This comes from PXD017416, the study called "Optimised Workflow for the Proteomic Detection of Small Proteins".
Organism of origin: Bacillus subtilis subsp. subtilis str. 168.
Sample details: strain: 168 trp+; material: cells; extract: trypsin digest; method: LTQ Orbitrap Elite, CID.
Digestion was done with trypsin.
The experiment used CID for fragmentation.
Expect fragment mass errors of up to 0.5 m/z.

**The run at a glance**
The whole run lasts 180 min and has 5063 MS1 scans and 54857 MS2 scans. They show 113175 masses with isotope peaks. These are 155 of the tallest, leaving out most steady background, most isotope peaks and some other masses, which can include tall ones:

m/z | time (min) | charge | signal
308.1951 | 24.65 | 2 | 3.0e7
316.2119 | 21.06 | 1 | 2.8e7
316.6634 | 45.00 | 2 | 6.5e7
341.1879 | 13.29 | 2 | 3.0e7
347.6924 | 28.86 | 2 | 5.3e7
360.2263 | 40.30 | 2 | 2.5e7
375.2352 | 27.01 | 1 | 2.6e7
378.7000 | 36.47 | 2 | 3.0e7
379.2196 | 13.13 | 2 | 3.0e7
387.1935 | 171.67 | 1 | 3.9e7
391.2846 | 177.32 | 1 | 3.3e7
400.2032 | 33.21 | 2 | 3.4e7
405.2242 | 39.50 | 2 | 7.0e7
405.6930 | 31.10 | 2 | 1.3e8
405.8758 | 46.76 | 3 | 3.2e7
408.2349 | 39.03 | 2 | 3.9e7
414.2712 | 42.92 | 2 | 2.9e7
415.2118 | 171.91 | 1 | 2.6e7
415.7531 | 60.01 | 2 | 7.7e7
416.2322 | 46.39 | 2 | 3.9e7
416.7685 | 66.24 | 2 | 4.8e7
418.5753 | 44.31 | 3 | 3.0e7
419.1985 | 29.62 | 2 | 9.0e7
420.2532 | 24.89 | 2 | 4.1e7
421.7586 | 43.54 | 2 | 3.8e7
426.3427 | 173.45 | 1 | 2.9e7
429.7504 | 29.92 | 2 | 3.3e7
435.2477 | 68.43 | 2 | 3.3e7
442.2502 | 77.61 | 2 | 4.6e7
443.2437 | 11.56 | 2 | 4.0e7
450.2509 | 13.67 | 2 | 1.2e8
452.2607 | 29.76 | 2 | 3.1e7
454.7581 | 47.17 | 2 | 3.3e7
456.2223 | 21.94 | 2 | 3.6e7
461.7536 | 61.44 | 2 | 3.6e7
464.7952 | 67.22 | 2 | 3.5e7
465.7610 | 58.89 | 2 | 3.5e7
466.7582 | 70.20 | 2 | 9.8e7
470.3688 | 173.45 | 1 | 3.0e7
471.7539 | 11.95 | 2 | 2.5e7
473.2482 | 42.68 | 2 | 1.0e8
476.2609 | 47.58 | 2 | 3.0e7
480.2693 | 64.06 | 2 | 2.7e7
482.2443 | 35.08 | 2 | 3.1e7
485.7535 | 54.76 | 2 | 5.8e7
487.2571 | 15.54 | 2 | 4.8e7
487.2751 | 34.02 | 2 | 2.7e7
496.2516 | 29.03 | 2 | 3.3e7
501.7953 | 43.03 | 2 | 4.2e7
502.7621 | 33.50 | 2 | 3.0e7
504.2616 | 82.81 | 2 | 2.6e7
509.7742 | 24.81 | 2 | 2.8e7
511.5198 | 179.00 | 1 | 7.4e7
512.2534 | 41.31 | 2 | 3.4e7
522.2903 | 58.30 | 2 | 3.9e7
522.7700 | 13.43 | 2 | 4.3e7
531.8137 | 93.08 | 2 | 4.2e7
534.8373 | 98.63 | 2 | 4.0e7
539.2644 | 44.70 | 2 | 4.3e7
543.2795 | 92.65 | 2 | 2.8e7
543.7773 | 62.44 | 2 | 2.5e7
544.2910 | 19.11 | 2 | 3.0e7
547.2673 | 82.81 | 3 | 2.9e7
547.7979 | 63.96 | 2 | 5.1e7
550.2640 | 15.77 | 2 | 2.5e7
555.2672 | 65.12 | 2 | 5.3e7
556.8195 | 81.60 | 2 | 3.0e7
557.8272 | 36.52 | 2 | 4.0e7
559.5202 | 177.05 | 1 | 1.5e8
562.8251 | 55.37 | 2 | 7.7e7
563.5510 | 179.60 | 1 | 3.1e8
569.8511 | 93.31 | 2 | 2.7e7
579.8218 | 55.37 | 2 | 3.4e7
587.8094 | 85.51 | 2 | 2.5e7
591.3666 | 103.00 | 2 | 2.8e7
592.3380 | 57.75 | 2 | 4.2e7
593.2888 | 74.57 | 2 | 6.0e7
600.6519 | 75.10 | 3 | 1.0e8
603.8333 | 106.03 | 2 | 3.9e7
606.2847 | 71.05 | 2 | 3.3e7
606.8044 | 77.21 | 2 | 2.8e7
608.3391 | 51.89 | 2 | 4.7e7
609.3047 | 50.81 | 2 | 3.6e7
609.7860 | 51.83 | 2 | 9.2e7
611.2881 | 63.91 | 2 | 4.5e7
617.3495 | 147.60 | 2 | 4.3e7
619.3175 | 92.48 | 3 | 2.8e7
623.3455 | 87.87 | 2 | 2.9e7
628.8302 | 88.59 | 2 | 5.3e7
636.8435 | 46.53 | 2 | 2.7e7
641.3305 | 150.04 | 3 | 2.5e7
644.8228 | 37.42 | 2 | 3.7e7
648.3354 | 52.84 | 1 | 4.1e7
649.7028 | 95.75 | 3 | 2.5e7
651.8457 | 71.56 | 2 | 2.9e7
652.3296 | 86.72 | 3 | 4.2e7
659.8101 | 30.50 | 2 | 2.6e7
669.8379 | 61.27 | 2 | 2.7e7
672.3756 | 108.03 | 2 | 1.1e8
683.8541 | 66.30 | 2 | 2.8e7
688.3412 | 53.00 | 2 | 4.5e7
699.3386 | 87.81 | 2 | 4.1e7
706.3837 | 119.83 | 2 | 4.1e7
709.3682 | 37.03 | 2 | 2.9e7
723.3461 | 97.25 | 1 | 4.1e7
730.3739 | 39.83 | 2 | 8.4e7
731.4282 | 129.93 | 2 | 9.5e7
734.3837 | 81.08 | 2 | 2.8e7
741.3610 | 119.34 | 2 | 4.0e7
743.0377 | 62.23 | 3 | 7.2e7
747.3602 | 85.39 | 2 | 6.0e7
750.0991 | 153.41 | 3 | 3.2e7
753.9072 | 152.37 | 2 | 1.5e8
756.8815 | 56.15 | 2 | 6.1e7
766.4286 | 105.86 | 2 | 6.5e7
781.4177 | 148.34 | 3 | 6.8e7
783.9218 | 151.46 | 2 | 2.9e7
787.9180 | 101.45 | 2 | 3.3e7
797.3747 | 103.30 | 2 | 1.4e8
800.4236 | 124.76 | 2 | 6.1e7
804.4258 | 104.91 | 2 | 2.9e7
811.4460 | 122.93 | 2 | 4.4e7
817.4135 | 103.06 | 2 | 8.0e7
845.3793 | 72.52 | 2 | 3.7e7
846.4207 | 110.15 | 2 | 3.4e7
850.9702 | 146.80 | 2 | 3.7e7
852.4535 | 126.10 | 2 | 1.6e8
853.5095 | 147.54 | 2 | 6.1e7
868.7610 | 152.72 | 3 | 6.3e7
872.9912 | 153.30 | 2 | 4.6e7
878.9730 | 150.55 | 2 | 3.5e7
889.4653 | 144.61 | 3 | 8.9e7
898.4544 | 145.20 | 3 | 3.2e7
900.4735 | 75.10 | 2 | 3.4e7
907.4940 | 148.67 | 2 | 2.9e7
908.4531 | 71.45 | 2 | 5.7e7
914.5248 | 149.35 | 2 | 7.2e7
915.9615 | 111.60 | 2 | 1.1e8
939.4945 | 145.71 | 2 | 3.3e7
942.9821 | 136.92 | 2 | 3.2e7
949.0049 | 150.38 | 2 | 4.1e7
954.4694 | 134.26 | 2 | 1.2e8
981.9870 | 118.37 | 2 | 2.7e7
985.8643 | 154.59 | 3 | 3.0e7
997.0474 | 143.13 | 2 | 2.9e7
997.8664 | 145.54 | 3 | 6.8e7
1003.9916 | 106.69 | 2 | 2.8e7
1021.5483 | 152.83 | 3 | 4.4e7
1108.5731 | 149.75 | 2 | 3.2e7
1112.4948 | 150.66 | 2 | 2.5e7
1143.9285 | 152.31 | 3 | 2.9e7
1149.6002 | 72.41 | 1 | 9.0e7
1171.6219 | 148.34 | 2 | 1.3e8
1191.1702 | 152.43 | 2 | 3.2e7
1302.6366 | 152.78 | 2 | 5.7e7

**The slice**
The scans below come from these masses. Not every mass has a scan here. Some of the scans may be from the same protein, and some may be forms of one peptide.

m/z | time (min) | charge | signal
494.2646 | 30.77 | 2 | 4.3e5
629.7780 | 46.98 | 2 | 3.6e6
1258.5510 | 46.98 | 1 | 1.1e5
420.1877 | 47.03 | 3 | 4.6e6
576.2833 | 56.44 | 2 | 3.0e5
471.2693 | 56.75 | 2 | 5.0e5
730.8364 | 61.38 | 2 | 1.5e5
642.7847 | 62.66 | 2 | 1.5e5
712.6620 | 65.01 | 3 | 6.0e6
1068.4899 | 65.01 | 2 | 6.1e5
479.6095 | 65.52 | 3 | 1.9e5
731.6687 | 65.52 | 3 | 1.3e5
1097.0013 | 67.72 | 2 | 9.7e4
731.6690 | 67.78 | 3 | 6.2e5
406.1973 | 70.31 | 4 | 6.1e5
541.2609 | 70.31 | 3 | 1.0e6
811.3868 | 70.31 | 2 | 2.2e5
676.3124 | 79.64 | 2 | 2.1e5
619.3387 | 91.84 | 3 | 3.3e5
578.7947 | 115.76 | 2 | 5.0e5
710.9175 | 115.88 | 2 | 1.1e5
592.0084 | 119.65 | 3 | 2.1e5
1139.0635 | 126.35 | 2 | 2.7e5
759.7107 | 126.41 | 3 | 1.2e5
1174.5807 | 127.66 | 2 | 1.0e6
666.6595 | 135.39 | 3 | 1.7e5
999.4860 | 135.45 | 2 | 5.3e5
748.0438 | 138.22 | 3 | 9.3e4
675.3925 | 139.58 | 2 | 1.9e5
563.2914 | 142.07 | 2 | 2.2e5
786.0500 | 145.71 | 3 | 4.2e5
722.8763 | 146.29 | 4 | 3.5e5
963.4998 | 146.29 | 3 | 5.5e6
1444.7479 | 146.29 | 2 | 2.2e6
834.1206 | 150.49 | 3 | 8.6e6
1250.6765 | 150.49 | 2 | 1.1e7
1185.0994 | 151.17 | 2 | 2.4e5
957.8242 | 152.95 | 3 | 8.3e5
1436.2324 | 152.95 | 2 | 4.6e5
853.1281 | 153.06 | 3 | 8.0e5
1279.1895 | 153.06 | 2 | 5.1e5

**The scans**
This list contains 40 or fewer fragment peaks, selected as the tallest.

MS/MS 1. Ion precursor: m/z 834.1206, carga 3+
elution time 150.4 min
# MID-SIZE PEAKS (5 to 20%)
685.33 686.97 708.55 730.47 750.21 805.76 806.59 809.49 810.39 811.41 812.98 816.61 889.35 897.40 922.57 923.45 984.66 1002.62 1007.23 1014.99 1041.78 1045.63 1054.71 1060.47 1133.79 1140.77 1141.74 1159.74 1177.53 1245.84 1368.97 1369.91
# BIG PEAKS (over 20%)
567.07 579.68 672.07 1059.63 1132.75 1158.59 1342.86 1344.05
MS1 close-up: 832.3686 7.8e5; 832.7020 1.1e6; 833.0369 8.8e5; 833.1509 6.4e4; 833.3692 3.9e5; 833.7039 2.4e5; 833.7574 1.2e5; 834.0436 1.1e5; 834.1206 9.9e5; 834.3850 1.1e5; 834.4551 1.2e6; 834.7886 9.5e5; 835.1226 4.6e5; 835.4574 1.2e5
Proposed peptide: WTSQSALDLGVPLPIITESVFAR (confidence 0.90)
Source protein: 6-phosphogluconate dehydrogenase, NADP(+)-dependent, decarboxylating (gndA, P80859)
Labelled peaks:
567.07	y10++
672.07	y12++
685.33	b13++
708.55	y6
750.21	y14++
806.59	y15++
809.49	y7
810.39	y7 M+1
897.40	b17++
922.57	y8
923.45	y8 M+1
984.66	b9-H2O
1002.62	b9
1045.63	b20-H2O++
1059.63	b10
1060.47	b10 M+1
1132.75	y10
1133.79	y10 M+1
1140.77	b11-H2O
1141.74	b11-H2O M+1
1158.59	b11
1159.74	b11 M+1
1245.84	y11
1342.86	y12
1344.05	y12 M+1

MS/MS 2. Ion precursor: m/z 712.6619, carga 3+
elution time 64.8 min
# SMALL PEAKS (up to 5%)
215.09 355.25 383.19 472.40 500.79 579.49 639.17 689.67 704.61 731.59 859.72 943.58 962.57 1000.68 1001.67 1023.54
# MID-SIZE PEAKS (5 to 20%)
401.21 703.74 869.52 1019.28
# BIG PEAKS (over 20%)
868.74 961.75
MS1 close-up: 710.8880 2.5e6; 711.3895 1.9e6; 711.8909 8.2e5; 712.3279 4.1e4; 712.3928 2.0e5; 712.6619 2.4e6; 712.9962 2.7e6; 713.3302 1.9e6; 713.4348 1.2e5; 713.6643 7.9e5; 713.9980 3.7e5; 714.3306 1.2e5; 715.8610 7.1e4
Proposed peptide: VDGEPC(+57.02)TTYIGPDGAGHYVK (confidence 0.90)
Source protein: 6-phosphogluconate dehydrogenase, NADP(+)-dependent, decarboxylating (gndA, P80859)
Labelled peaks:
383.19	b4-H2O
401.21	b4
579.49	y16+++
703.74	b13++
868.74	y16++
943.58	y9
961.75	y18++
1000.68	y10
1001.67	y10 M+1
1019.28	y19++
1023.54	b9

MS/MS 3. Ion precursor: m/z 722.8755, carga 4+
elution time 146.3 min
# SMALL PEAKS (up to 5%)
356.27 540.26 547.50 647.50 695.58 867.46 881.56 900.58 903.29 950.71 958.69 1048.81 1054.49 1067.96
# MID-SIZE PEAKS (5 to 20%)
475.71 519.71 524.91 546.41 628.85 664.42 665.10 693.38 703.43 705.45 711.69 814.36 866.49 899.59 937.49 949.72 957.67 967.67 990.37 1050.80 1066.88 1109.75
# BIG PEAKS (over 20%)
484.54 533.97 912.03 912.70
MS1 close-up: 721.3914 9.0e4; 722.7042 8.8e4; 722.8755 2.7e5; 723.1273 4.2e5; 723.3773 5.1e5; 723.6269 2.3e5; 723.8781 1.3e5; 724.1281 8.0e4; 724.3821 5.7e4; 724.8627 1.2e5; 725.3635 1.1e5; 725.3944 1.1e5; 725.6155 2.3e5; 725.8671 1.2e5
Proposed peptide: QVISLAVAQGVPVPSFSSALAYYDSYR (confidence 0.90)
Source protein: 6-phosphogluconate dehydrogenase, NADP(+)-dependent, decarboxylating (gndA, P80859)
Labelled peaks:
484.54	b10++
533.97	b11++
540.26	y4
703.43	y5
711.69	b7
866.49	y6
867.46	y6 M+1
912.03	y16++
937.49	y7
949.72	b10-H2O
967.67	b10
990.37	y18++
1048.81	b11-H2O
1066.88	b11
1067.96	b11 M+1

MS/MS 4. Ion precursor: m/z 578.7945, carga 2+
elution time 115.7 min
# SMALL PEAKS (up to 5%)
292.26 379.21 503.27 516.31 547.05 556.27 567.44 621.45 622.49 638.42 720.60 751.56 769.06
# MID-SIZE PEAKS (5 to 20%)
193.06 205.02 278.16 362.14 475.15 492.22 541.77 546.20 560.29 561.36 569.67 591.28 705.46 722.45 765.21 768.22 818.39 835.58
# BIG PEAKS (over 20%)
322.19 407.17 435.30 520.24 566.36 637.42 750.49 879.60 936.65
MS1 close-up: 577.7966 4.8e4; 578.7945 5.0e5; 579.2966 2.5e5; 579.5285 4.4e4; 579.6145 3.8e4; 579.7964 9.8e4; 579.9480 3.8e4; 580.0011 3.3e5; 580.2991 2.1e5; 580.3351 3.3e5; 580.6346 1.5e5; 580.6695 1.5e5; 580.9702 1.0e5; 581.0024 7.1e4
Proposed peptide: (+57.02)-YGEIAMIFR (confidence 0.80)
Source protein: 6-phosphogluconate dehydrogenase, NADP(+)-dependent, decarboxylating (gndA, P80859), if the peptide is right
Labelled peaks:
193.06	a1
278.16	b2
322.19	y2
379.21	a3
407.17	b3
435.30	y3
503.27	b4-NH3
520.24	b4
566.36	y4
567.44	y4 M+1
569.67	precursor-H2O++
591.28	b5
637.42	y5
638.42	y5 M+1
722.45	b6
750.49	y6
751.56	y6 M+1
818.39	b7-NH3
835.58	b7
879.60	y7
936.65	y8

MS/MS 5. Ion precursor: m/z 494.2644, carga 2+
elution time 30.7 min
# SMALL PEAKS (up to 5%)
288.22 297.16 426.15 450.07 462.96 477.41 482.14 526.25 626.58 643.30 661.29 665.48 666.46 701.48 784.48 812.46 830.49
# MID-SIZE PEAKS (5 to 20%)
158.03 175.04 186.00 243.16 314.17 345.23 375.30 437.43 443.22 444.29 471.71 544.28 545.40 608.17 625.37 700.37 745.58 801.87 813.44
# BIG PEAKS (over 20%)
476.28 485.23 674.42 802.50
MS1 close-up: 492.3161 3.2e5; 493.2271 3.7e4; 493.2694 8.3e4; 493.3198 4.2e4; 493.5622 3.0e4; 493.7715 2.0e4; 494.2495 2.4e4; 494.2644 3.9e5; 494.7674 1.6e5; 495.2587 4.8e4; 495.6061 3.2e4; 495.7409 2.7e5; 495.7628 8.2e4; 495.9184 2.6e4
Proposed peptide: (+57.02)-GAGAETVGLR (confidence 0.80)
Source protein: Iron-sulfur cluster carrier protein (salA, P50863), if the peptide is right
Labelled peaks:
158.03	a2 or y1-NH3
175.04	y1
186.00	b2
243.16	b3
288.22	y2
297.16	b4-NH3
314.17	b4
345.23	y3
437.43	y9++
443.22	b5
444.29	y4
485.23	precursor-H2O++
526.25	b6-H2O
544.28	b6
545.40	y5
625.37	b7-H2O
643.30	b7
674.42	y6
700.37	b8
745.58	y7
784.48	y8-H2O
802.50	y8
813.44	b9

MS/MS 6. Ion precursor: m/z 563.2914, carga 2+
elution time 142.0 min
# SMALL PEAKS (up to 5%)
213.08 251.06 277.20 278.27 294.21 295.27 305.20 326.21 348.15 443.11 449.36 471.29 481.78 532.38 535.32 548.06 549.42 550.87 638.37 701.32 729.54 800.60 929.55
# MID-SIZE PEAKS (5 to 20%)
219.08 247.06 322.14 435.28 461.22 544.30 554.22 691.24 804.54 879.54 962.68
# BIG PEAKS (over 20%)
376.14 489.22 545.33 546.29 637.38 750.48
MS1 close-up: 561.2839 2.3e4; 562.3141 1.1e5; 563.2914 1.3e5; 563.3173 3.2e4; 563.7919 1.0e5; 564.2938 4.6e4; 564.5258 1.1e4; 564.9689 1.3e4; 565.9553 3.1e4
Proposed peptide: no confident match

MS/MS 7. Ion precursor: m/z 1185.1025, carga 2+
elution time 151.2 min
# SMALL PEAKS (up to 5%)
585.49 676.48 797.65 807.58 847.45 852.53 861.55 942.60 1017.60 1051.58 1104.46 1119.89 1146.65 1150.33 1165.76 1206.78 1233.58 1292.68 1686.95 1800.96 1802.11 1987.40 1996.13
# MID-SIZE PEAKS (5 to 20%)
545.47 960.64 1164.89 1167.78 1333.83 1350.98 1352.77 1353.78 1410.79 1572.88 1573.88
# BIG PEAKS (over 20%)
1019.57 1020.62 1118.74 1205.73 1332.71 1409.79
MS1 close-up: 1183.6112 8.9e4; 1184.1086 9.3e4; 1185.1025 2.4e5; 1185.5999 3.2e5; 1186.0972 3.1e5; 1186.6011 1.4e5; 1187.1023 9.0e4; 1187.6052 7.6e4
Proposed peptide: VGLIDADIYGFSVPDMMGITVR (confidence 0.99)
Source protein: Iron-sulfur cluster carrier protein (salA, P50863)
Labelled peaks:
545.47	y5
676.48	y6
797.65	b8
807.58	y7
942.60	b9-H2O
960.64	b9
1017.60	b10
1019.57	y9
1020.62	y9 M+1
1118.74	y10
1119.89	y10 M+1
1146.65	b11-H2O
1164.89	b11
1165.76	b11 M+1
1205.73	y11
1206.78	y11 M+1
1332.71	b13-H2O
1333.83	b13-H2O M+1
1350.98	b13
1352.77	y12
1353.78	y12 M+1
1409.79	y13
1410.79	y13 M+1
1572.88	y14
1573.88	y14 M+1
1800.96	y16
1802.11	y16 M+1

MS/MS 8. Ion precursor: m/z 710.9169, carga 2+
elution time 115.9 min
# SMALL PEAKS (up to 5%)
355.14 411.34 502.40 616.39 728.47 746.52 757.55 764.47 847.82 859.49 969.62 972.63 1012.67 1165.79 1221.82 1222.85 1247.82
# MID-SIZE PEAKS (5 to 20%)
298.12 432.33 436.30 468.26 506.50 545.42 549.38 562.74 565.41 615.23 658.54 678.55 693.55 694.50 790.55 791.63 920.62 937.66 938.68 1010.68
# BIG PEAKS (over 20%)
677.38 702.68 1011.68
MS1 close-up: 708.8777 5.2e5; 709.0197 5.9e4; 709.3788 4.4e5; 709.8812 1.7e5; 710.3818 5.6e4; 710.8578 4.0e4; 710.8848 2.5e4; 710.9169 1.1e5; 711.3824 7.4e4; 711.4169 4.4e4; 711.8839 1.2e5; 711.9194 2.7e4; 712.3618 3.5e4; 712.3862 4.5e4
Proposed peptide: (+26.02)-TAVLPANLIQAQR (confidence 0.85)
Source protein: 6-phosphogluconate dehydrogenase, NADP(+)-dependent, decarboxylating (gndA, P80859)
Labelled peaks:
298.12	b3
411.34	b4
502.40	y4
615.23	y5
616.39	y5 M+1
693.55	b7
728.47	y6
1010.68	y9

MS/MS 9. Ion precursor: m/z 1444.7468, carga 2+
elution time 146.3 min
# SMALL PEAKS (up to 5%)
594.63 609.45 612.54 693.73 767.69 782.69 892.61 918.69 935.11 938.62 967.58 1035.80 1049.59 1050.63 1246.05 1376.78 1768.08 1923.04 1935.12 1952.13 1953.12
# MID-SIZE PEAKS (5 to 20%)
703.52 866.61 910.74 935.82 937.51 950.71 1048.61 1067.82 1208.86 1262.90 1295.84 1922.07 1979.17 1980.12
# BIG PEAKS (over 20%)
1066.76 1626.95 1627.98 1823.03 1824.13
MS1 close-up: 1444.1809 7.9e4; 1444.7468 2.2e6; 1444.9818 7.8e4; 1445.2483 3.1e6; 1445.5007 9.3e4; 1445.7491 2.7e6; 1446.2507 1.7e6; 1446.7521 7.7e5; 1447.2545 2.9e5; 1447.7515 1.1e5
The same neutral mass as scan 3, in a different charge state and at about the same time. The peaks in common include scan 3's b11, y5, y6 and y7.
Proposed peptide: QVISLAVAQGVPVPSFSSALAYYDSYR (confidence 0.99)
Source protein: 6-phosphogluconate dehydrogenase, NADP(+)-dependent, decarboxylating (gndA, P80859)
Labelled peaks:
594.63	b6-H2O
612.54	b6
693.73	b7-H2O
703.52	y5
782.69	b8
866.61	y6
892.61	b9-H2O
910.74	b9
937.51	y7
938.62	y7 M+1
950.71	b10-NH3
1048.61	b11-H2O
1049.59	b11-H2O M+1
1050.63	y8
1066.76	b11
1067.82	b11 M+1
1208.86	y10
1246.05	b13-NH3
1262.90	b13
1295.84	y11
1626.95	y14
1627.98	y14 M+1
1768.08	b18
1823.03	y16
1824.13	y16 M+1
1922.07	y17
1923.04	y17 M+1
1935.12	b20-NH3
1952.13	b20
1953.12	b20 M+1
1979.17	y18
1980.12	y18 M+1

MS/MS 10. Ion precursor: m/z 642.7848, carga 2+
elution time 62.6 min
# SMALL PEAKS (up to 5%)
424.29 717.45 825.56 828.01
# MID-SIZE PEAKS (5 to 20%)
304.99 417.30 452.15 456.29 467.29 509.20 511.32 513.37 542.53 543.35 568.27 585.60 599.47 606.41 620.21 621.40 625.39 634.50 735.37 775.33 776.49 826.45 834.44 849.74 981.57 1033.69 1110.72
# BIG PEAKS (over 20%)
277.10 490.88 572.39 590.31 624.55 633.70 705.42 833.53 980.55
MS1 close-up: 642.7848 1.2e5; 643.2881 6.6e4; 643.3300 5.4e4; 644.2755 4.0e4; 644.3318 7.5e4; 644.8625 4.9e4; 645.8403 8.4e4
Proposed peptide: (+26.02)-DYFGAHTYER (confidence 0.85)
Source protein: 6-phosphogluconate dehydrogenase, NADP(+)-dependent, decarboxylating (gndA, P80859) (or a close relative)
Labelled peaks:
277.10	a2
304.99	b2
417.30	y7++
424.29	a3
452.15	b3
467.29	y3
490.88	y8++
509.20	b4
568.27	y4
572.39	y9++
633.70	precursor-H2O++
705.42	y5
717.45	b6
776.49	y6
833.53	y7
834.44	y7 M+1
980.55	y8
1110.72	b9

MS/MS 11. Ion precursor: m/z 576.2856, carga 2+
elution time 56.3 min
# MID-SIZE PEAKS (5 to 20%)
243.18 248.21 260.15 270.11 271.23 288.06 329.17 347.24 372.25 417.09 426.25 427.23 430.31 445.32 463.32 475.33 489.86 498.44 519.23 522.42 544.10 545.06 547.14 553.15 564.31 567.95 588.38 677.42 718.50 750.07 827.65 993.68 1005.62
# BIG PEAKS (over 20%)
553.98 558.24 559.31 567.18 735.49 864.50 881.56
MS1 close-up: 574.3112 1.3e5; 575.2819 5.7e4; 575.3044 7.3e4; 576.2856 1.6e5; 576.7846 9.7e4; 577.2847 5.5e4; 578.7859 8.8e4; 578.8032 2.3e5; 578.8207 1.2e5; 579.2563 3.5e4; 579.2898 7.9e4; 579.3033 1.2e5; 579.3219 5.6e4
Proposed peptide: (+57.02)-TEEFLQEAK (confidence 0.70); alternatively TE(+57.02)EFLQEAK (confidence 0.10)
Source protein: 6-phosphogluconate dehydrogenase, NADP(+)-dependent, decarboxylating (gndA, P80859), if the peptide is right
Labelled peaks, assuming the first:
260.15	a2
270.11	b2-H2O
288.06	b2
329.17	y3-H2O
347.24	y3
417.09	b3
475.33	y4
564.31	b4
567.18	precursor-H2O++
588.38	y5
677.42	b5
718.50	y6-NH3
735.49	y6
864.50	y7
993.68	y8
1005.62	b8

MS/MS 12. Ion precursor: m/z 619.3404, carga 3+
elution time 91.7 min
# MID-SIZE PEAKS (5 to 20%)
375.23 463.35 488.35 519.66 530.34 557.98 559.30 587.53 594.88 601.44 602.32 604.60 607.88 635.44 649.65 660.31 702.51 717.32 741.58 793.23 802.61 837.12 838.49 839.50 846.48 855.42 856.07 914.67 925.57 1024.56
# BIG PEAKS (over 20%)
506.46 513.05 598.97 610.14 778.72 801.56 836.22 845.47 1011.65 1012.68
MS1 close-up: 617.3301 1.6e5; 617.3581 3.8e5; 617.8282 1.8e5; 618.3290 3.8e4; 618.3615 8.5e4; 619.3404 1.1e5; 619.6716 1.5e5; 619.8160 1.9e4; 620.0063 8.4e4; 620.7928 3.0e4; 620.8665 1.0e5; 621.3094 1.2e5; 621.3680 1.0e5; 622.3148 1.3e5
Proposed peptide: (+57.02)-KDEETGKPLVDVILDK (confidence 0.85)
Source protein: 6-phosphogluconate dehydrogenase, NADP(+)-dependent, decarboxylating (gndA, P80859)
Labelled peaks:
375.23	y3
488.35	y4
506.46	y9++
557.98	y15+++
559.30	b4
587.53	y5
598.97	y11++
635.44	b11++
649.65	y12++
660.31	b5
702.51	y6
717.32	b6
741.58	b13++
778.72	y14++
801.56	y7
802.61	y7 M+1
836.22	y15++
845.47	b7
846.48	b7 M+1
855.42	b15++
914.67	y8
1011.65	y9
1012.68	y9 M+1

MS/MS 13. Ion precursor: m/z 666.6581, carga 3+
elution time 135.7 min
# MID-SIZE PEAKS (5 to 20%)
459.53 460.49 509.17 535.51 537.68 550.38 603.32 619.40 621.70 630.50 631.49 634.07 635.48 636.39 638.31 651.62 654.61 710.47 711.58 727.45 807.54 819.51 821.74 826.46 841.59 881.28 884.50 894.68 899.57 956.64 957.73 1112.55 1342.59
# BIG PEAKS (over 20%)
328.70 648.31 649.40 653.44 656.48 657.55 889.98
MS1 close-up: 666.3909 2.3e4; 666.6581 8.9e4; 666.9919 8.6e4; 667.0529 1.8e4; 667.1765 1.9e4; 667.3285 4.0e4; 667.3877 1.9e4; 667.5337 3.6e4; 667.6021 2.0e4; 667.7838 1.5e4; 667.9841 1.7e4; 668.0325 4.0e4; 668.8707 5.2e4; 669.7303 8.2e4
Proposed peptide: VMSMGFFVEENAPVVWR (confidence 0.90)
Source protein: Iron-sulfur cluster carrier protein (salA, P50863)
Labelled peaks:
460.49	y3
550.38	y9++
635.48	b6-H2O
653.44	b6
656.48	y5
657.55	y5 M+1
710.47	y6-NH3
727.45	y6
819.51	b15++
841.59	y7
884.50	y15++
899.57	b8
1342.59	b12

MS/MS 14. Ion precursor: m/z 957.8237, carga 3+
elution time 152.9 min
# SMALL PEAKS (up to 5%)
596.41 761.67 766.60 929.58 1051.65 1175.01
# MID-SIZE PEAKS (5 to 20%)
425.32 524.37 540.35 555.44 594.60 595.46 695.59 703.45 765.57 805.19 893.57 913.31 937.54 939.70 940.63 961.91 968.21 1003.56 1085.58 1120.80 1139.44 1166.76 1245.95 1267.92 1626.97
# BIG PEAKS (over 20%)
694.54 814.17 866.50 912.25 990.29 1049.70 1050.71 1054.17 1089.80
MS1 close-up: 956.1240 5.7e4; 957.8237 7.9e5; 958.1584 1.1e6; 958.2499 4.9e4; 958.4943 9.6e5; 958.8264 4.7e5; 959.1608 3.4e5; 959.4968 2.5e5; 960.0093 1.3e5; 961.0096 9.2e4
Compared with scan 3, the neutral mass is about 17.02 Da lighter. The peaks in common include scan 3's y4, y5, y6, y7, y16++ and y18++. Moved by the same mass: scan 3's b7 to 694.54, b11 to 1049.70.
Proposed peptide: (-17.03)-QVISLAVAQGVPVPSFSSALAYYDSYR (confidence 0.99)
Source protein: 6-phosphogluconate dehydrogenase, NADP(+)-dependent, decarboxylating (gndA, P80859)
Labelled peaks:
425.32	y3
524.37	b5
540.35	y4
595.46	b6
596.41	b6 M+1
694.54	b7
695.59	b7 M+1
703.45	y5
765.57	b8 or y13++
805.19	y14-H2O++
814.17	y14++
866.50	y6
893.57	b9
912.25	y16++
937.54	y7
961.91	y17++
968.21	b20++
990.29	y18++
1003.56	b21++
1049.70	b11
1054.17	y19++
1089.80	y20++
1139.44	y21++
1166.76	b23++
1175.01	y22++
1245.95	b13
1267.92	b25++
1626.97	y14

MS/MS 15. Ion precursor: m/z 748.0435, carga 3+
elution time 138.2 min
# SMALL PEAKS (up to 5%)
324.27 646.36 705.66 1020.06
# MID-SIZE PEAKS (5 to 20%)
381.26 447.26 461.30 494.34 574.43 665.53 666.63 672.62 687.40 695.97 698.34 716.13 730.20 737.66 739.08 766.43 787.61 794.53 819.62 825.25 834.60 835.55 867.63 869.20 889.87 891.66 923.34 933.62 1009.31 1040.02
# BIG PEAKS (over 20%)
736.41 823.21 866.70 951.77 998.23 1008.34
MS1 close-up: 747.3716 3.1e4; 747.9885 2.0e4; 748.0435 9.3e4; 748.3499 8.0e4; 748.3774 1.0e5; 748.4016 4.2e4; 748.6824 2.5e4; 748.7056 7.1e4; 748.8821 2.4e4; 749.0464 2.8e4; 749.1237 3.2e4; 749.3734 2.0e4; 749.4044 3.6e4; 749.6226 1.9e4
Proposed peptide: QVLGLSADELH(+57.02)EVFAEWNK (confidence 0.30); alternatively QVLGLSADELHEVFAE(+57.02)WNK (confidence 0.25); alternatively QVLGLSADELHE(+57.02)VFAEWNK (confidence 0.10)
Source protein: 6-phosphogluconate dehydrogenase, NADP(+)-dependent, decarboxylating (gndA, P80859), if the peptide is right
Labelled peaks, assuming the first:
381.26	b4-NH3
447.26	y3
494.34	b5-NH3
665.53	y10++
672.62	y17+++
705.66	y18+++
716.13	b13-H2O++
730.20	y11++
766.43	b8-H2O
787.61	y12++
794.53	y6
823.21	y13++
866.70	y14++
923.34	y15++
951.77	y16++
1008.34	y17++

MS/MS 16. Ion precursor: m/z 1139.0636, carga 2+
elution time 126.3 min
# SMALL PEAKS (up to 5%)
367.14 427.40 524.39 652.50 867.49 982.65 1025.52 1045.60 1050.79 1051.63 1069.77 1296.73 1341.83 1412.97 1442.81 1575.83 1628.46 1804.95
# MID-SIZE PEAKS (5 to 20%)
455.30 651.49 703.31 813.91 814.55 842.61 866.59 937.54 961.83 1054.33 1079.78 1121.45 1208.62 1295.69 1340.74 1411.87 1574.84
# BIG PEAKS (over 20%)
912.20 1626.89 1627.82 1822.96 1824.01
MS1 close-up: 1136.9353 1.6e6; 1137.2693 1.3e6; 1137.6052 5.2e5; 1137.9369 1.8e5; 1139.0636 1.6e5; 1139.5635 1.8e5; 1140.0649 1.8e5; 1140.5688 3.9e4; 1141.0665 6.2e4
Compared with scan 3, the neutral mass is about 611.36 Da lighter. Recurring here: scan 3's y5, y6, y7 and y16++. Shifted by that mass: that scan's b11 to 455.30 (b5 here).
Proposed peptide: VAQGVPVPSFSSALAYYDSYR (confidence 0.99)
Source protein: 6-phosphogluconate dehydrogenase, NADP(+)-dependent, decarboxylating (gndA, P80859)
Labelled peaks:
427.40	a5
455.30	b5
524.39	a6
651.49	b7
652.50	b7 M+1
703.31	y5
813.91	y14++
866.59	y6
867.49	y6 M+1
912.20	y16++
937.54	y7
961.83	y17++
982.65	b10
1050.79	y8
1054.33	y19++
1069.77	b11
1121.45	y9
1208.62	y10
1295.69	y11
1296.73	y11 M+1
1340.74	b14
1341.83	b14 M+1
1411.87	b15
1412.97	b15 M+1
1442.81	y12
1574.84	b16
1575.83	b16 M+1
1626.89	y14
1627.82	y14 M+1
1804.95	y16-H2O
1822.96	y16
1824.01	y16 M+1

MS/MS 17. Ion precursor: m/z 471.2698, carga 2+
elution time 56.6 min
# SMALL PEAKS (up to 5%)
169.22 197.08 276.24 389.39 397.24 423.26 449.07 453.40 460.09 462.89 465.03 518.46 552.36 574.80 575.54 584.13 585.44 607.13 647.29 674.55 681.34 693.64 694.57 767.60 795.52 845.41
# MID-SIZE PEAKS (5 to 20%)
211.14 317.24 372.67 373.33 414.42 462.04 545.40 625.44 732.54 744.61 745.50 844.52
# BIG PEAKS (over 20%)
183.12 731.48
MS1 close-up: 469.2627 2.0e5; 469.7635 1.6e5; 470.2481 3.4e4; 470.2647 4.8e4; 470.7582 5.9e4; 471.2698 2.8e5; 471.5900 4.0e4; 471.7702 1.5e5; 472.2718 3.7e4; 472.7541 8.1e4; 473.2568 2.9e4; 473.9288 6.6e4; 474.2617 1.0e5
Proposed peptide: PLGELDAVK (confidence 0.99)
Source protein: Iron-sulfur cluster carrier protein (salA, P50863)
Labelled peaks:
183.12	a2
211.14	b2
317.24	y3
397.24	b4
462.04	precursor-H2O++
545.40	y5
625.44	b6
674.55	y6
731.48	y7
732.54	y7 M+1
795.52	b8
844.52	y8
845.41	y8 M+1

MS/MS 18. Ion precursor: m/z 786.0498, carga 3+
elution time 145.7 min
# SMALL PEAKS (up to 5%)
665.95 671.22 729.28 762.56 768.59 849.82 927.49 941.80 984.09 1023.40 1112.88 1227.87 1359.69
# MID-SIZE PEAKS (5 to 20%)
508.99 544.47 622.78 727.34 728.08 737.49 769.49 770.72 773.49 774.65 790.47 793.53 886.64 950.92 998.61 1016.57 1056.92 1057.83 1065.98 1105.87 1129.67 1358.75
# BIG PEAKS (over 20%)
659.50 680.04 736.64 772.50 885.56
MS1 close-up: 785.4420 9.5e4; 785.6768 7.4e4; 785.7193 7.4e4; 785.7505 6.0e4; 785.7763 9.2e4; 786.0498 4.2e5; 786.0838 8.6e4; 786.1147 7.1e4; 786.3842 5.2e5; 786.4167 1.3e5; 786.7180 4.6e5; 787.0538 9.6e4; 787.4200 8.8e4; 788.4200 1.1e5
Proposed peptide: (+26.02)-EAYDREPELDNLLLDSYFK (confidence 0.80)
Source protein: 6-phosphogluconate dehydrogenase, NADP(+)-dependent, decarboxylating (gndA, P80859), if the peptide is right
Labelled peaks:
508.99	b8++
544.47	y4
659.50	y5
680.04	b11++
727.34	b12-H2O++ or y12-NH3++
736.64	b12++
772.50	y6
773.49	y6 M+1
790.47	b6
885.56	y7
886.64	y7 M+1
984.09	y16++
998.61	y8
1016.57	b8
1065.98	y17++
1105.87	b18++
1129.67	b9
1227.87	y10
1358.75	b11
1359.69	b11 M+1

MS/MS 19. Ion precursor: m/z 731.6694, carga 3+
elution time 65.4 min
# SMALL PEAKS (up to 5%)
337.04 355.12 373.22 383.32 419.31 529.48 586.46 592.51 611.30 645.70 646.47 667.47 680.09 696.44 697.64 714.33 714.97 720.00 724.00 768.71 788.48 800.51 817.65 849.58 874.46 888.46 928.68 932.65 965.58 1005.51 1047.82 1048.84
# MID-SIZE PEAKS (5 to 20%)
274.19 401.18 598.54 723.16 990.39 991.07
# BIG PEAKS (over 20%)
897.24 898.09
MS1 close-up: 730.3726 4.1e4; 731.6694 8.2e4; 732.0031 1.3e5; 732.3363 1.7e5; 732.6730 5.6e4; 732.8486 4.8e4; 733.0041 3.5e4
Proposed peptide: VDGEPC(+57.02)TTYIGPDGAGH(+57.02)YVK (confidence 0.35)
Source protein: 6-phosphogluconate dehydrogenase, NADP(+)-dependent, decarboxylating (gndA, P80859), if the peptide is right
Labelled peaks:
373.22	a4
401.18	b4
529.48	y10++
598.54	y16+++
645.70	b12++
714.33	y6-NH3
897.24	y16++
990.39	y18++
1047.82	y19++

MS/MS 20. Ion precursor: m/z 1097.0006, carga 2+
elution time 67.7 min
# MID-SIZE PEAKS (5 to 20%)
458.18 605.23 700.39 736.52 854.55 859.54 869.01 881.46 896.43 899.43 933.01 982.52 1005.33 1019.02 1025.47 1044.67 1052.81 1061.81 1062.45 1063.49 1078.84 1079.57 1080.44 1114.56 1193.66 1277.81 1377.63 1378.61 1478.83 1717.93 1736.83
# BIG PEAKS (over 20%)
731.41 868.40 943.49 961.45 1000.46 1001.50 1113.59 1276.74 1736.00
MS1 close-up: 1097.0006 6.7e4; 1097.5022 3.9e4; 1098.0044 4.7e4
Compared with scan 2, this peptide measures about 57.02 Da heavier. Shared peaks include that scan's y9, y10, y16++, y18++ and y19++. Shifted by that mass: scan 2's b4 to 458.18.
Proposed peptide: (+57.02)-VDGEPC(+57.02)TTYIGPDGAGHYVK (confidence 0.85)
Source protein: 6-phosphogluconate dehydrogenase, NADP(+)-dependent, decarboxylating (gndA, P80859)
Labelled peaks:
458.18	b4
731.41	y7
859.54	y16-H2O++
868.40	y16++
899.43	b8-H2O
933.01	y17++
943.49	y9
961.45	y18++
982.52	y10-H2O
1000.46	y10
1001.50	y10 M+1
1019.02	y19++
1062.45	b9-H2O
1063.49	b9-H2O M+1
1113.59	y11
1114.56	y11 M+1
1193.66	b10
1276.74	y12
1277.81	y12 M+1
1377.63	y13
1378.61	y13 M+1
1478.83	y14
1717.93	y16-H2O
1736.00	y16
1736.83	y16 M+1

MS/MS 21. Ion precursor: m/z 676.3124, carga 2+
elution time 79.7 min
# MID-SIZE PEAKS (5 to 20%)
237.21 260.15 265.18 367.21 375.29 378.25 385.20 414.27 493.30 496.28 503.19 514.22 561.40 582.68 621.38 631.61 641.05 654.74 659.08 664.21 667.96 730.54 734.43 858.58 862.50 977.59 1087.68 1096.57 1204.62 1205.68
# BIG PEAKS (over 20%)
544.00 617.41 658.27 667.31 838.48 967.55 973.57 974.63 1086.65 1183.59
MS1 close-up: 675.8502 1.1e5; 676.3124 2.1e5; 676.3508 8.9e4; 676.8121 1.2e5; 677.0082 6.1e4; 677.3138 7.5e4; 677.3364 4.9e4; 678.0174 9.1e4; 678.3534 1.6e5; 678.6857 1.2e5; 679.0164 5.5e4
Proposed peptide: (+26.02)-AASEEYNWDLK (confidence 0.80)
Source protein: 6-phosphogluconate dehydrogenase, NADP(+)-dependent, decarboxylating (gndA, P80859), if the peptide is right
Labelled peaks:
260.15	y2
367.21	b4-H2O
375.29	y3
385.20	b4
496.28	b5-H2O
514.22	b5
561.40	y4
667.31	precursor-H2O++
838.48	y6
967.55	y7
977.59	b8
1096.57	y8
1183.59	y9

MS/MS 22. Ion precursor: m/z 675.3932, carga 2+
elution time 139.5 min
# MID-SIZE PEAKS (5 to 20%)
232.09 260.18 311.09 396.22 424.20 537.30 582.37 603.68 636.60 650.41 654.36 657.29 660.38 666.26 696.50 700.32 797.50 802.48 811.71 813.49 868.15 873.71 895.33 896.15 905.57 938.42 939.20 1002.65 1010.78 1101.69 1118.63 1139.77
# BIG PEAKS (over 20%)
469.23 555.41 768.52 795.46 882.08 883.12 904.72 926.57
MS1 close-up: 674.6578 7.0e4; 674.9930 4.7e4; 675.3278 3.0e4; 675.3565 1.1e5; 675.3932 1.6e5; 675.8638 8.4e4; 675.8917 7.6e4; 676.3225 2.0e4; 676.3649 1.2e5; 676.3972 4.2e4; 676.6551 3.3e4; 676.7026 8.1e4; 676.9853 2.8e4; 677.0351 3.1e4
Proposed peptide: (+26.02)-LAEELNVPLLGR (confidence 0.90)
Source protein: Iron-sulfur cluster carrier protein (salA, P50863)
Labelled peaks:
232.09	y2
469.23	b4
537.30	y5-H2O
555.41	y5
582.37	b5
654.36	y6
666.26	precursor-H2O++
696.50	b6
768.52	y7
795.46	b7
1010.78	y9
1101.69	b10-NH3
1118.63	b10
1139.77	y10

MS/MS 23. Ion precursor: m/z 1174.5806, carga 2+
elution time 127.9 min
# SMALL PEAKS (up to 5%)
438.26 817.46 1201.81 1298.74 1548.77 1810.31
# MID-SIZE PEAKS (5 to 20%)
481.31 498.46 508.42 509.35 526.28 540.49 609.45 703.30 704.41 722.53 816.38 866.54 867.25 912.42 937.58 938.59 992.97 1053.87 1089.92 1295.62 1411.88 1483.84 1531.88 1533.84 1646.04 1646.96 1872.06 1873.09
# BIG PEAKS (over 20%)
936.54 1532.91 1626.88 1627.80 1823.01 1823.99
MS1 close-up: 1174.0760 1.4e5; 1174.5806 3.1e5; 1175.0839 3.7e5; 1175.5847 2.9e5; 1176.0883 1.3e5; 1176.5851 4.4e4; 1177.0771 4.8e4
Compared with scan 16, the neutral mass is about 71.03 Da heavier. Recurring here: scan 16's y5, y6, y11, y14, y16 and y16++. Moved by the same mass: scan 16's b5 to 526.28 (b6 here), b7 to 722.53 (b8 here), b10 to 1053.87 (b11 here), b14 to 1411.88 (b15 here), b16 to 1646.04 (b17 here).
Proposed peptide: AVAQGVPVPSFSSALAYYDSYR (confidence 0.90)
Source protein: 6-phosphogluconate dehydrogenase, NADP(+)-dependent, decarboxylating (gndA, P80859)
Labelled peaks:
498.46	a6
508.42	b6-H2O
526.28	b6
540.49	y4
703.30	y5
722.53	b8
866.54	y6
912.42	y16++
1053.87	b11
1089.92	y20++
1295.62	y11
1298.74	b14
1411.88	b15
1626.88	y14
1627.80	y14 M+1
1646.04	b17
1646.96	b17 M+1
1823.01	y16
1823.99	y16 M+1

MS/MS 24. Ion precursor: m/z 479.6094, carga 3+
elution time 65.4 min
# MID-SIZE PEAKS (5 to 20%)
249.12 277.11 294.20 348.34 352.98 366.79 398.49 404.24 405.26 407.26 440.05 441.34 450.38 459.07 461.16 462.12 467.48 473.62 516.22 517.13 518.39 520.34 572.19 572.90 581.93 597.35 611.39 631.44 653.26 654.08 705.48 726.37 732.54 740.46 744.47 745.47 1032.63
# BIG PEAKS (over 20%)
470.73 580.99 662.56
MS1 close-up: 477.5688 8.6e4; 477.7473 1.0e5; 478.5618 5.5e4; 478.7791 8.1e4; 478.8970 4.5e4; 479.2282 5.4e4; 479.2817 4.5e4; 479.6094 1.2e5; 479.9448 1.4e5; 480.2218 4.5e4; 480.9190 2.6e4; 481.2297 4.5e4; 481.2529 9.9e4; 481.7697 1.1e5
Proposed peptide: LYKPTEGQILFK (confidence 0.99)
Source protein: Oligopeptide transport ATP-binding protein AppF (appF, P42065)
Labelled peaks:
249.12	a2
277.11	b2
294.20	y2
366.79	b6++
407.26	y3
450.38	b8-H2O++
459.07	b8++ or y8-H2O++
473.62	precursor-H2O+++
517.13	y9++
520.34	y4
580.99	y10++
631.44	y5-NH3
662.56	y11++
705.48	y6
732.54	b6
1032.63	y9

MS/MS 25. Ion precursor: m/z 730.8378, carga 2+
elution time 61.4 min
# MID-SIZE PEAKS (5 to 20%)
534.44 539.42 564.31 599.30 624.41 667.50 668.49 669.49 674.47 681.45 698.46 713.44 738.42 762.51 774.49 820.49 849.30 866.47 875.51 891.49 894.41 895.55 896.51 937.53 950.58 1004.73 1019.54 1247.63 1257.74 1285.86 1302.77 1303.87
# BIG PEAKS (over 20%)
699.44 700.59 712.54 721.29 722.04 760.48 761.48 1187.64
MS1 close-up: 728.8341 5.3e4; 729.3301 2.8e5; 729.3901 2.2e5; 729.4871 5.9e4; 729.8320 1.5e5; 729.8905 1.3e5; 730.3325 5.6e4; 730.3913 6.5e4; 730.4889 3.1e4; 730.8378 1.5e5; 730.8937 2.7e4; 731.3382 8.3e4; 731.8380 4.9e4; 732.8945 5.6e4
Proposed peptide: IC(+57.02)SYAQGFAQM(+57.02)K (confidence 0.65); alternatively IC(+57.02)SYAQGFAQMK(+57.02) (confidence 0.05)
Source protein: 6-phosphogluconate dehydrogenase, NADP(+)-dependent, decarboxylating (gndA, P80859), if the peptide is right
Labelled peaks, assuming the first:
534.44	y4
674.47	y11++
681.45	y5
738.42	y6
866.47	y7
937.53	y8
1187.64	y10

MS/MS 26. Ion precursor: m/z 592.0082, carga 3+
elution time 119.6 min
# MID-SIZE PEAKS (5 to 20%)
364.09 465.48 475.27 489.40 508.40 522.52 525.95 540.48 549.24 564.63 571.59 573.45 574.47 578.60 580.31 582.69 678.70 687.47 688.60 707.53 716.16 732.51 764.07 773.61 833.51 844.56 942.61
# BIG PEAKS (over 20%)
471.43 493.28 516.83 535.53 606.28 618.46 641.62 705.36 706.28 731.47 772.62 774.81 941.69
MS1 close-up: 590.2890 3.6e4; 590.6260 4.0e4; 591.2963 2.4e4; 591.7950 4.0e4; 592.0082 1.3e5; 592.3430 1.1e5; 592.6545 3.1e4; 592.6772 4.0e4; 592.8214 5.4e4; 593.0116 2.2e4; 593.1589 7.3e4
Proposed peptide: (+26.02)-EAHELVKPILEAISAK (confidence 0.85)
Source protein: 6-phosphogluconate dehydrogenase, NADP(+)-dependent, decarboxylating (gndA, P80859)
Labelled peaks:
364.09	b3
471.43	y9++
475.27	b4-H2O
489.40	y5
493.28	b4
522.52	b9++
535.53	y10++
606.28	b5
618.46	y6
641.62	y12++
687.47	b6-H2O
705.36	b6
706.28	y13++
731.47	y7
732.51	y7 M+1
774.81	y14++
833.51	b7
844.56	y8
941.69	y9
942.61	y9 M+1

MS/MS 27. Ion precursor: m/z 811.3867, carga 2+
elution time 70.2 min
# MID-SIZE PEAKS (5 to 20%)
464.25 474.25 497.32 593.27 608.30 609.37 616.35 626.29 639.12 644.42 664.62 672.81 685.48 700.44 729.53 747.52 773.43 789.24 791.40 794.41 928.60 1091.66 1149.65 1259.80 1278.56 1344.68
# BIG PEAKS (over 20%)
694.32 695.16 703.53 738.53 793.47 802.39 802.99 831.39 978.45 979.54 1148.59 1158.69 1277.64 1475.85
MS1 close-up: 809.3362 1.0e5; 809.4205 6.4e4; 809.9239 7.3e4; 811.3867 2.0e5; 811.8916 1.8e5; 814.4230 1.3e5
Proposed peptide: TDKEGIFHTEWMK (confidence 0.99)
Source protein: 6-phosphogluconate dehydrogenase, NADP(+)-dependent, decarboxylating (gndA, P80859)
Labelled peaks:
464.25	y3
474.25	b4
593.27	y4
616.35	a6
626.29	b6-H2O
644.42	b6
672.81	b11++
694.32	y5
703.53	y11++
738.53	b12++
773.43	b7-H2O
791.40	b7
802.39	precursor-H2O++
831.39	y6
928.60	b8
978.45	y7
979.54	y7 M+1
1091.66	y8
1148.59	y9
1149.65	y9 M+1
1158.69	b10
1259.80	y10-H2O
1277.64	y10
1278.56	y10 M+1
1344.68	b11

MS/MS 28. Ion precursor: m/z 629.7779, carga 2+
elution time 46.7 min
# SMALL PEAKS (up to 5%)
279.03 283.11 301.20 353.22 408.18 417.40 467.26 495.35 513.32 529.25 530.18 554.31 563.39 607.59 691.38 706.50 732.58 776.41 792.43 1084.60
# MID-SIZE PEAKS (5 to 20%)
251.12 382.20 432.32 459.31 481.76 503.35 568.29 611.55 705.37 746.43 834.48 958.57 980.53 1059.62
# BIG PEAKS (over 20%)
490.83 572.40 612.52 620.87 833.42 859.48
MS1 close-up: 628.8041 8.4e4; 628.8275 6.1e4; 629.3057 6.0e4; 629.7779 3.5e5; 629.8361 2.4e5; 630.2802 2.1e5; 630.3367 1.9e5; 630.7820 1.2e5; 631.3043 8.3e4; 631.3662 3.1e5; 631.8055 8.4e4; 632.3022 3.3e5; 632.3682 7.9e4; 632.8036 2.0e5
Against scan 10, the neutral mass is about 26.01 Da lighter. The peaks in common include scan 10's y4, y5, y6, y7, y7++, y8, y8++ and y9++. Shifted by that mass: scan 10's b2 to 279.03, b6 to 691.38, b9 to 1084.60.
Proposed peptide: DYFGAHTYER (confidence 0.99)
Source protein: 6-phosphogluconate dehydrogenase, NADP(+)-dependent, decarboxylating (gndA, P80859) (or a close relative)
Labelled peaks:
251.12	a2
279.03	b2
353.22	y5++
408.18	b3-H2O
417.40	y7++
467.26	y3
481.76	y8-H2O++
490.83	y8++
554.31	b5
568.29	y4
572.40	y9++
620.87	precursor-H2O++
691.38	b6
705.37	y5
706.50	y5 M+1
776.41	y6
792.43	b7
833.42	y7
834.48	y7 M+1
980.53	y8
1084.60	b9

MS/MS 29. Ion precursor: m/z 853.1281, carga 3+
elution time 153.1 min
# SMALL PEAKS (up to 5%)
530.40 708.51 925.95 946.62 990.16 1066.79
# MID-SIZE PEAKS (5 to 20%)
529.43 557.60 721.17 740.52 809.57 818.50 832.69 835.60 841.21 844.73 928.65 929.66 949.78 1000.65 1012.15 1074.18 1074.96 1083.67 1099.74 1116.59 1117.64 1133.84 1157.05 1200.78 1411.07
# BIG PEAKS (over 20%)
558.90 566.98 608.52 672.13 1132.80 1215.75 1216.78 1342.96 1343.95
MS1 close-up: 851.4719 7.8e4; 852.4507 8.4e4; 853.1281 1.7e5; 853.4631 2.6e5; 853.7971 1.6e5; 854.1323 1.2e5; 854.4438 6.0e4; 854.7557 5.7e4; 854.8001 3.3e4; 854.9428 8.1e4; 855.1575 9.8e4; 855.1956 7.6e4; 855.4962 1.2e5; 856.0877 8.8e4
Proposed peptide: (+57.02)-WTSQSALDLGVPLPIITESVFAR (confidence 0.35)
Source protein: 6-phosphogluconate dehydrogenase, NADP(+)-dependent, decarboxylating (gndA, P80859), if the peptide is right
Labelled peaks:
558.90	b10++
566.98	y10++
608.52	b11++
672.13	y12++
708.51	y6
809.57	y7
818.50	b15++
946.62	b8
990.16	b18++
1074.18	b20-H2O++
1116.59	b10
1117.64	b10 M+1
1132.80	y10
1133.84	y10 M+1
1157.05	b21++
1215.75	b11
1216.78	b11 M+1
1342.96	y12
1343.95	y12 M+1

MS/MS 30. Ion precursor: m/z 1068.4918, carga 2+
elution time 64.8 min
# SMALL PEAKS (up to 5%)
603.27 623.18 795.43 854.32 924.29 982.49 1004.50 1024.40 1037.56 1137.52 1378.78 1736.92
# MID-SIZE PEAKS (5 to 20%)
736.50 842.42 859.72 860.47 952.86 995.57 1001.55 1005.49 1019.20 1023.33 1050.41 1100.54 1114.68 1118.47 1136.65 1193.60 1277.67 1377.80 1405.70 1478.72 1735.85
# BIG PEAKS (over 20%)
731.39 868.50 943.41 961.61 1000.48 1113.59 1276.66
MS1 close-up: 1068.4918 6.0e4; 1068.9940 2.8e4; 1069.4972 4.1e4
The same neutral mass as scan 2, in a different charge state and at about the same time. Recurring here: that scan's b9, y9, y10, y16++, y18++ and y19++.
Proposed peptide: VDGEPC(+57.02)TTYIGPDGAGHYVK (confidence 0.99)
Source protein: 6-phosphogluconate dehydrogenase, NADP(+)-dependent, decarboxylating (gndA, P80859)
Labelled peaks:
603.27	y5
731.39	y7
842.42	b8-H2O
859.72	y16-H2O++
868.50	y16++
943.41	y9
961.61	y18++
982.49	y10-H2O
1000.48	y10
1001.55	y10 M+1
1005.49	b9-H2O
1019.20	y19++
1023.33	b9
1024.40	b9 M+1
1113.59	y11
1114.68	y11 M+1
1118.47	b10-H2O
1136.65	b10
1137.52	b10 M+1
1193.60	b11
1276.66	y12
1277.67	y12 M+1
1377.80	y13
1378.78	y13 M+1
1405.70	b13
1478.72	y14
1735.85	y16
1736.92	y16 M+1

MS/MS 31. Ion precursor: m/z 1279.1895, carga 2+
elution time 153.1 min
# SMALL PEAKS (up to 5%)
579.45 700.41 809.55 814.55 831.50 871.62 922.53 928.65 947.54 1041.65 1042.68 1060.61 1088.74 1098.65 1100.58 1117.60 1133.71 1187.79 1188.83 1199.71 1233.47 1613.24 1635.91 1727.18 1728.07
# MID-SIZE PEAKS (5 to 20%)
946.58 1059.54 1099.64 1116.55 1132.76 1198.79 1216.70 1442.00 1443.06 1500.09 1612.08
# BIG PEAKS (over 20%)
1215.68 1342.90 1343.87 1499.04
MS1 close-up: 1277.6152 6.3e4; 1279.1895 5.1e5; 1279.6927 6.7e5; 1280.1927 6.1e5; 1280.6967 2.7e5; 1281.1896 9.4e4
Proposed peptide: (+57.02)-WTSQSALDLGVPLPIITESVFAR (confidence 0.35)
Source protein: 6-phosphogluconate dehydrogenase, NADP(+)-dependent, decarboxylating (gndA, P80859), if the peptide is right
Labelled peaks:
579.45	y5
700.41	b6-H2O
809.55	y7
814.55	b7-NH3
831.50	b7
922.53	y8
928.65	b8-H2O
946.58	b8
947.54	b8 M+1
1041.65	b9-H2O
1042.68	b9-NH3
1059.54	b9
1060.61	b9 M+1
1088.74	a10
1098.65	b10-H2O
1099.64	b10-NH3
1100.58	b10-NH3 M+1
1116.55	b10
1117.60	b10 M+1
1132.76	y10
1133.71	y10 M+1
1187.79	a11
1198.79	b11-NH3
1199.71	b11-NH3 M+1
1215.68	b11
1216.70	b11 M+1
1342.90	y12
1343.87	y12 M+1
1442.00	y13
1443.06	y13 M+1
1499.04	y14
1500.09	y14 M+1
1612.08	y15
1613.24	y15 M+1
1635.91	b15
1727.18	y16
1728.07	y16 M+1

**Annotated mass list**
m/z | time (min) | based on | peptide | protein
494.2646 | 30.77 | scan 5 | (+57.02)-GAGAETVGLR (uncertain) | salA, if the peptide is right
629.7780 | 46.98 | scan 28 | DYFGAHTYER | gndA (or a close relative)
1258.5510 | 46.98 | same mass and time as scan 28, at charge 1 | DYFGAHTYER | gndA (or a close relative)
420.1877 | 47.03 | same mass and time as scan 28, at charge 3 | DYFGAHTYER | gndA (or a close relative)
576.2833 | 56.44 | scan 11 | (+57.02)-TEEFLQEAK (uncertain) | gndA, if the peptide is right
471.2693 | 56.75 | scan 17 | PLGELDAVK | salA
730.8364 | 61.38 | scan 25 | IC(+57.02)SYAQGFAQM(+57.02)K (uncertain) | gndA, if the peptide is right
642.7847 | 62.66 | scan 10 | (+26.02)-DYFGAHTYER | gndA (or a close relative)
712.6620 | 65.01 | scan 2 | VDGEPC(+57.02)TTYIGPDGAGHYVK | gndA
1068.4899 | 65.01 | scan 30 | VDGEPC(+57.02)TTYIGPDGAGHYVK | gndA
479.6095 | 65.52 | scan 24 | LYKPTEGQILFK | appF
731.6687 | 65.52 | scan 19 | VDGEPC(+57.02)TTYIGPDGAGH(+57.02)YVK (only a guess) | gndA, if the peptide is right
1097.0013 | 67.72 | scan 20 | (+57.02)-VDGEPC(+57.02)TTYIGPDGAGHYVK | gndA
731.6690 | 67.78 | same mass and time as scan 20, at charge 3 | (+57.02)-VDGEPC(+57.02)TTYIGPDGAGHYVK | gndA
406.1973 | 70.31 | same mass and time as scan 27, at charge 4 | TDKEGIFHTEWMK | gndA
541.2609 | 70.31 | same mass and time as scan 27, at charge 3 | TDKEGIFHTEWMK | gndA
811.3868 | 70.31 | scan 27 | TDKEGIFHTEWMK | gndA
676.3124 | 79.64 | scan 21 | (+26.02)-AASEEYNWDLK (uncertain) | gndA, if the peptide is right
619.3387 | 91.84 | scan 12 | (+57.02)-KDEETGKPLVDVILDK | gndA
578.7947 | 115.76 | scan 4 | (+57.02)-YGEIAMIFR (uncertain) | gndA, if the peptide is right
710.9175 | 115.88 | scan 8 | (+26.02)-TAVLPANLIQAQR | gndA
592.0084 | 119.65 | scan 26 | (+26.02)-EAHELVKPILEAISAK | gndA
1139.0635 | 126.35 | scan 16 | VAQGVPVPSFSSALAYYDSYR | gndA
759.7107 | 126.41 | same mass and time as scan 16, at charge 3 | VAQGVPVPSFSSALAYYDSYR | gndA
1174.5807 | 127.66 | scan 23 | AVAQGVPVPSFSSALAYYDSYR | gndA
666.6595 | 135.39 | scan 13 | VMSMGFFVEENAPVVWR | salA
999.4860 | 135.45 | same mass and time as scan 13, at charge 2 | VMSMGFFVEENAPVVWR | salA
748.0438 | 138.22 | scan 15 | QVLGLSADELH(+57.02)EVFAEWNK (only a guess) | gndA, if the peptide is right
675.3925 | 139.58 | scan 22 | (+26.02)-LAEELNVPLLGR | salA
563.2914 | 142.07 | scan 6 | no label | -
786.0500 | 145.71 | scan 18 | (+26.02)-EAYDREPELDNLLLDSYFK (uncertain) | gndA, if the peptide is right
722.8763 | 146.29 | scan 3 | QVISLAVAQGVPVPSFSSALAYYDSYR | gndA
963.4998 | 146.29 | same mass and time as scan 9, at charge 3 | QVISLAVAQGVPVPSFSSALAYYDSYR | gndA
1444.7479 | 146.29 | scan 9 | QVISLAVAQGVPVPSFSSALAYYDSYR | gndA
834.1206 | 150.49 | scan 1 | WTSQSALDLGVPLPIITESVFAR | gndA
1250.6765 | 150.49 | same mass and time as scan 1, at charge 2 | WTSQSALDLGVPLPIITESVFAR | gndA
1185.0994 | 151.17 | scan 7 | VGLIDADIYGFSVPDMMGITVR | salA
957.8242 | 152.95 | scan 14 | (-17.03)-QVISLAVAQGVPVPSFSSALAYYDSYR | gndA
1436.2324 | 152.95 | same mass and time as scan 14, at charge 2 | (-17.03)-QVISLAVAQGVPVPSFSSALAYYDSYR | gndA
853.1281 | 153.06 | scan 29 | (+57.02)-WTSQSALDLGVPLPIITESVFAR (only a guess) | gndA, if the peptide is right
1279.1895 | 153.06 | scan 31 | (+57.02)-WTSQSALDLGVPLPIITESVFAR (only a guess) | gndA, if the peptide is right

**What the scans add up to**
- Scans 1, 2, 3, 8, 9, 10, 12, 14, 16, 20, 23, 26, 27, 28 and 30: 10 peptides of 6-phosphogluconate dehydrogenase, NADP(+)-dependent, decarboxylating (gndA, P80859). These scans cover residues 147-182, 241-256, 265-287 and 407-469 of its 469 residues. 1 of the peptides could also come from a close relative. Scans 4, 11, 15, 18, 19, 21, 25, 29 and 31 may belong here too.
- Scans 7, 13, 17 and 22: 4 peptides of Iron-sulfur cluster carrier protein (salA, P50863). These scans cover residues 22-30, 138-159, 177-193 and 298-309 of its 352 residues. Scan 5 may belong here too.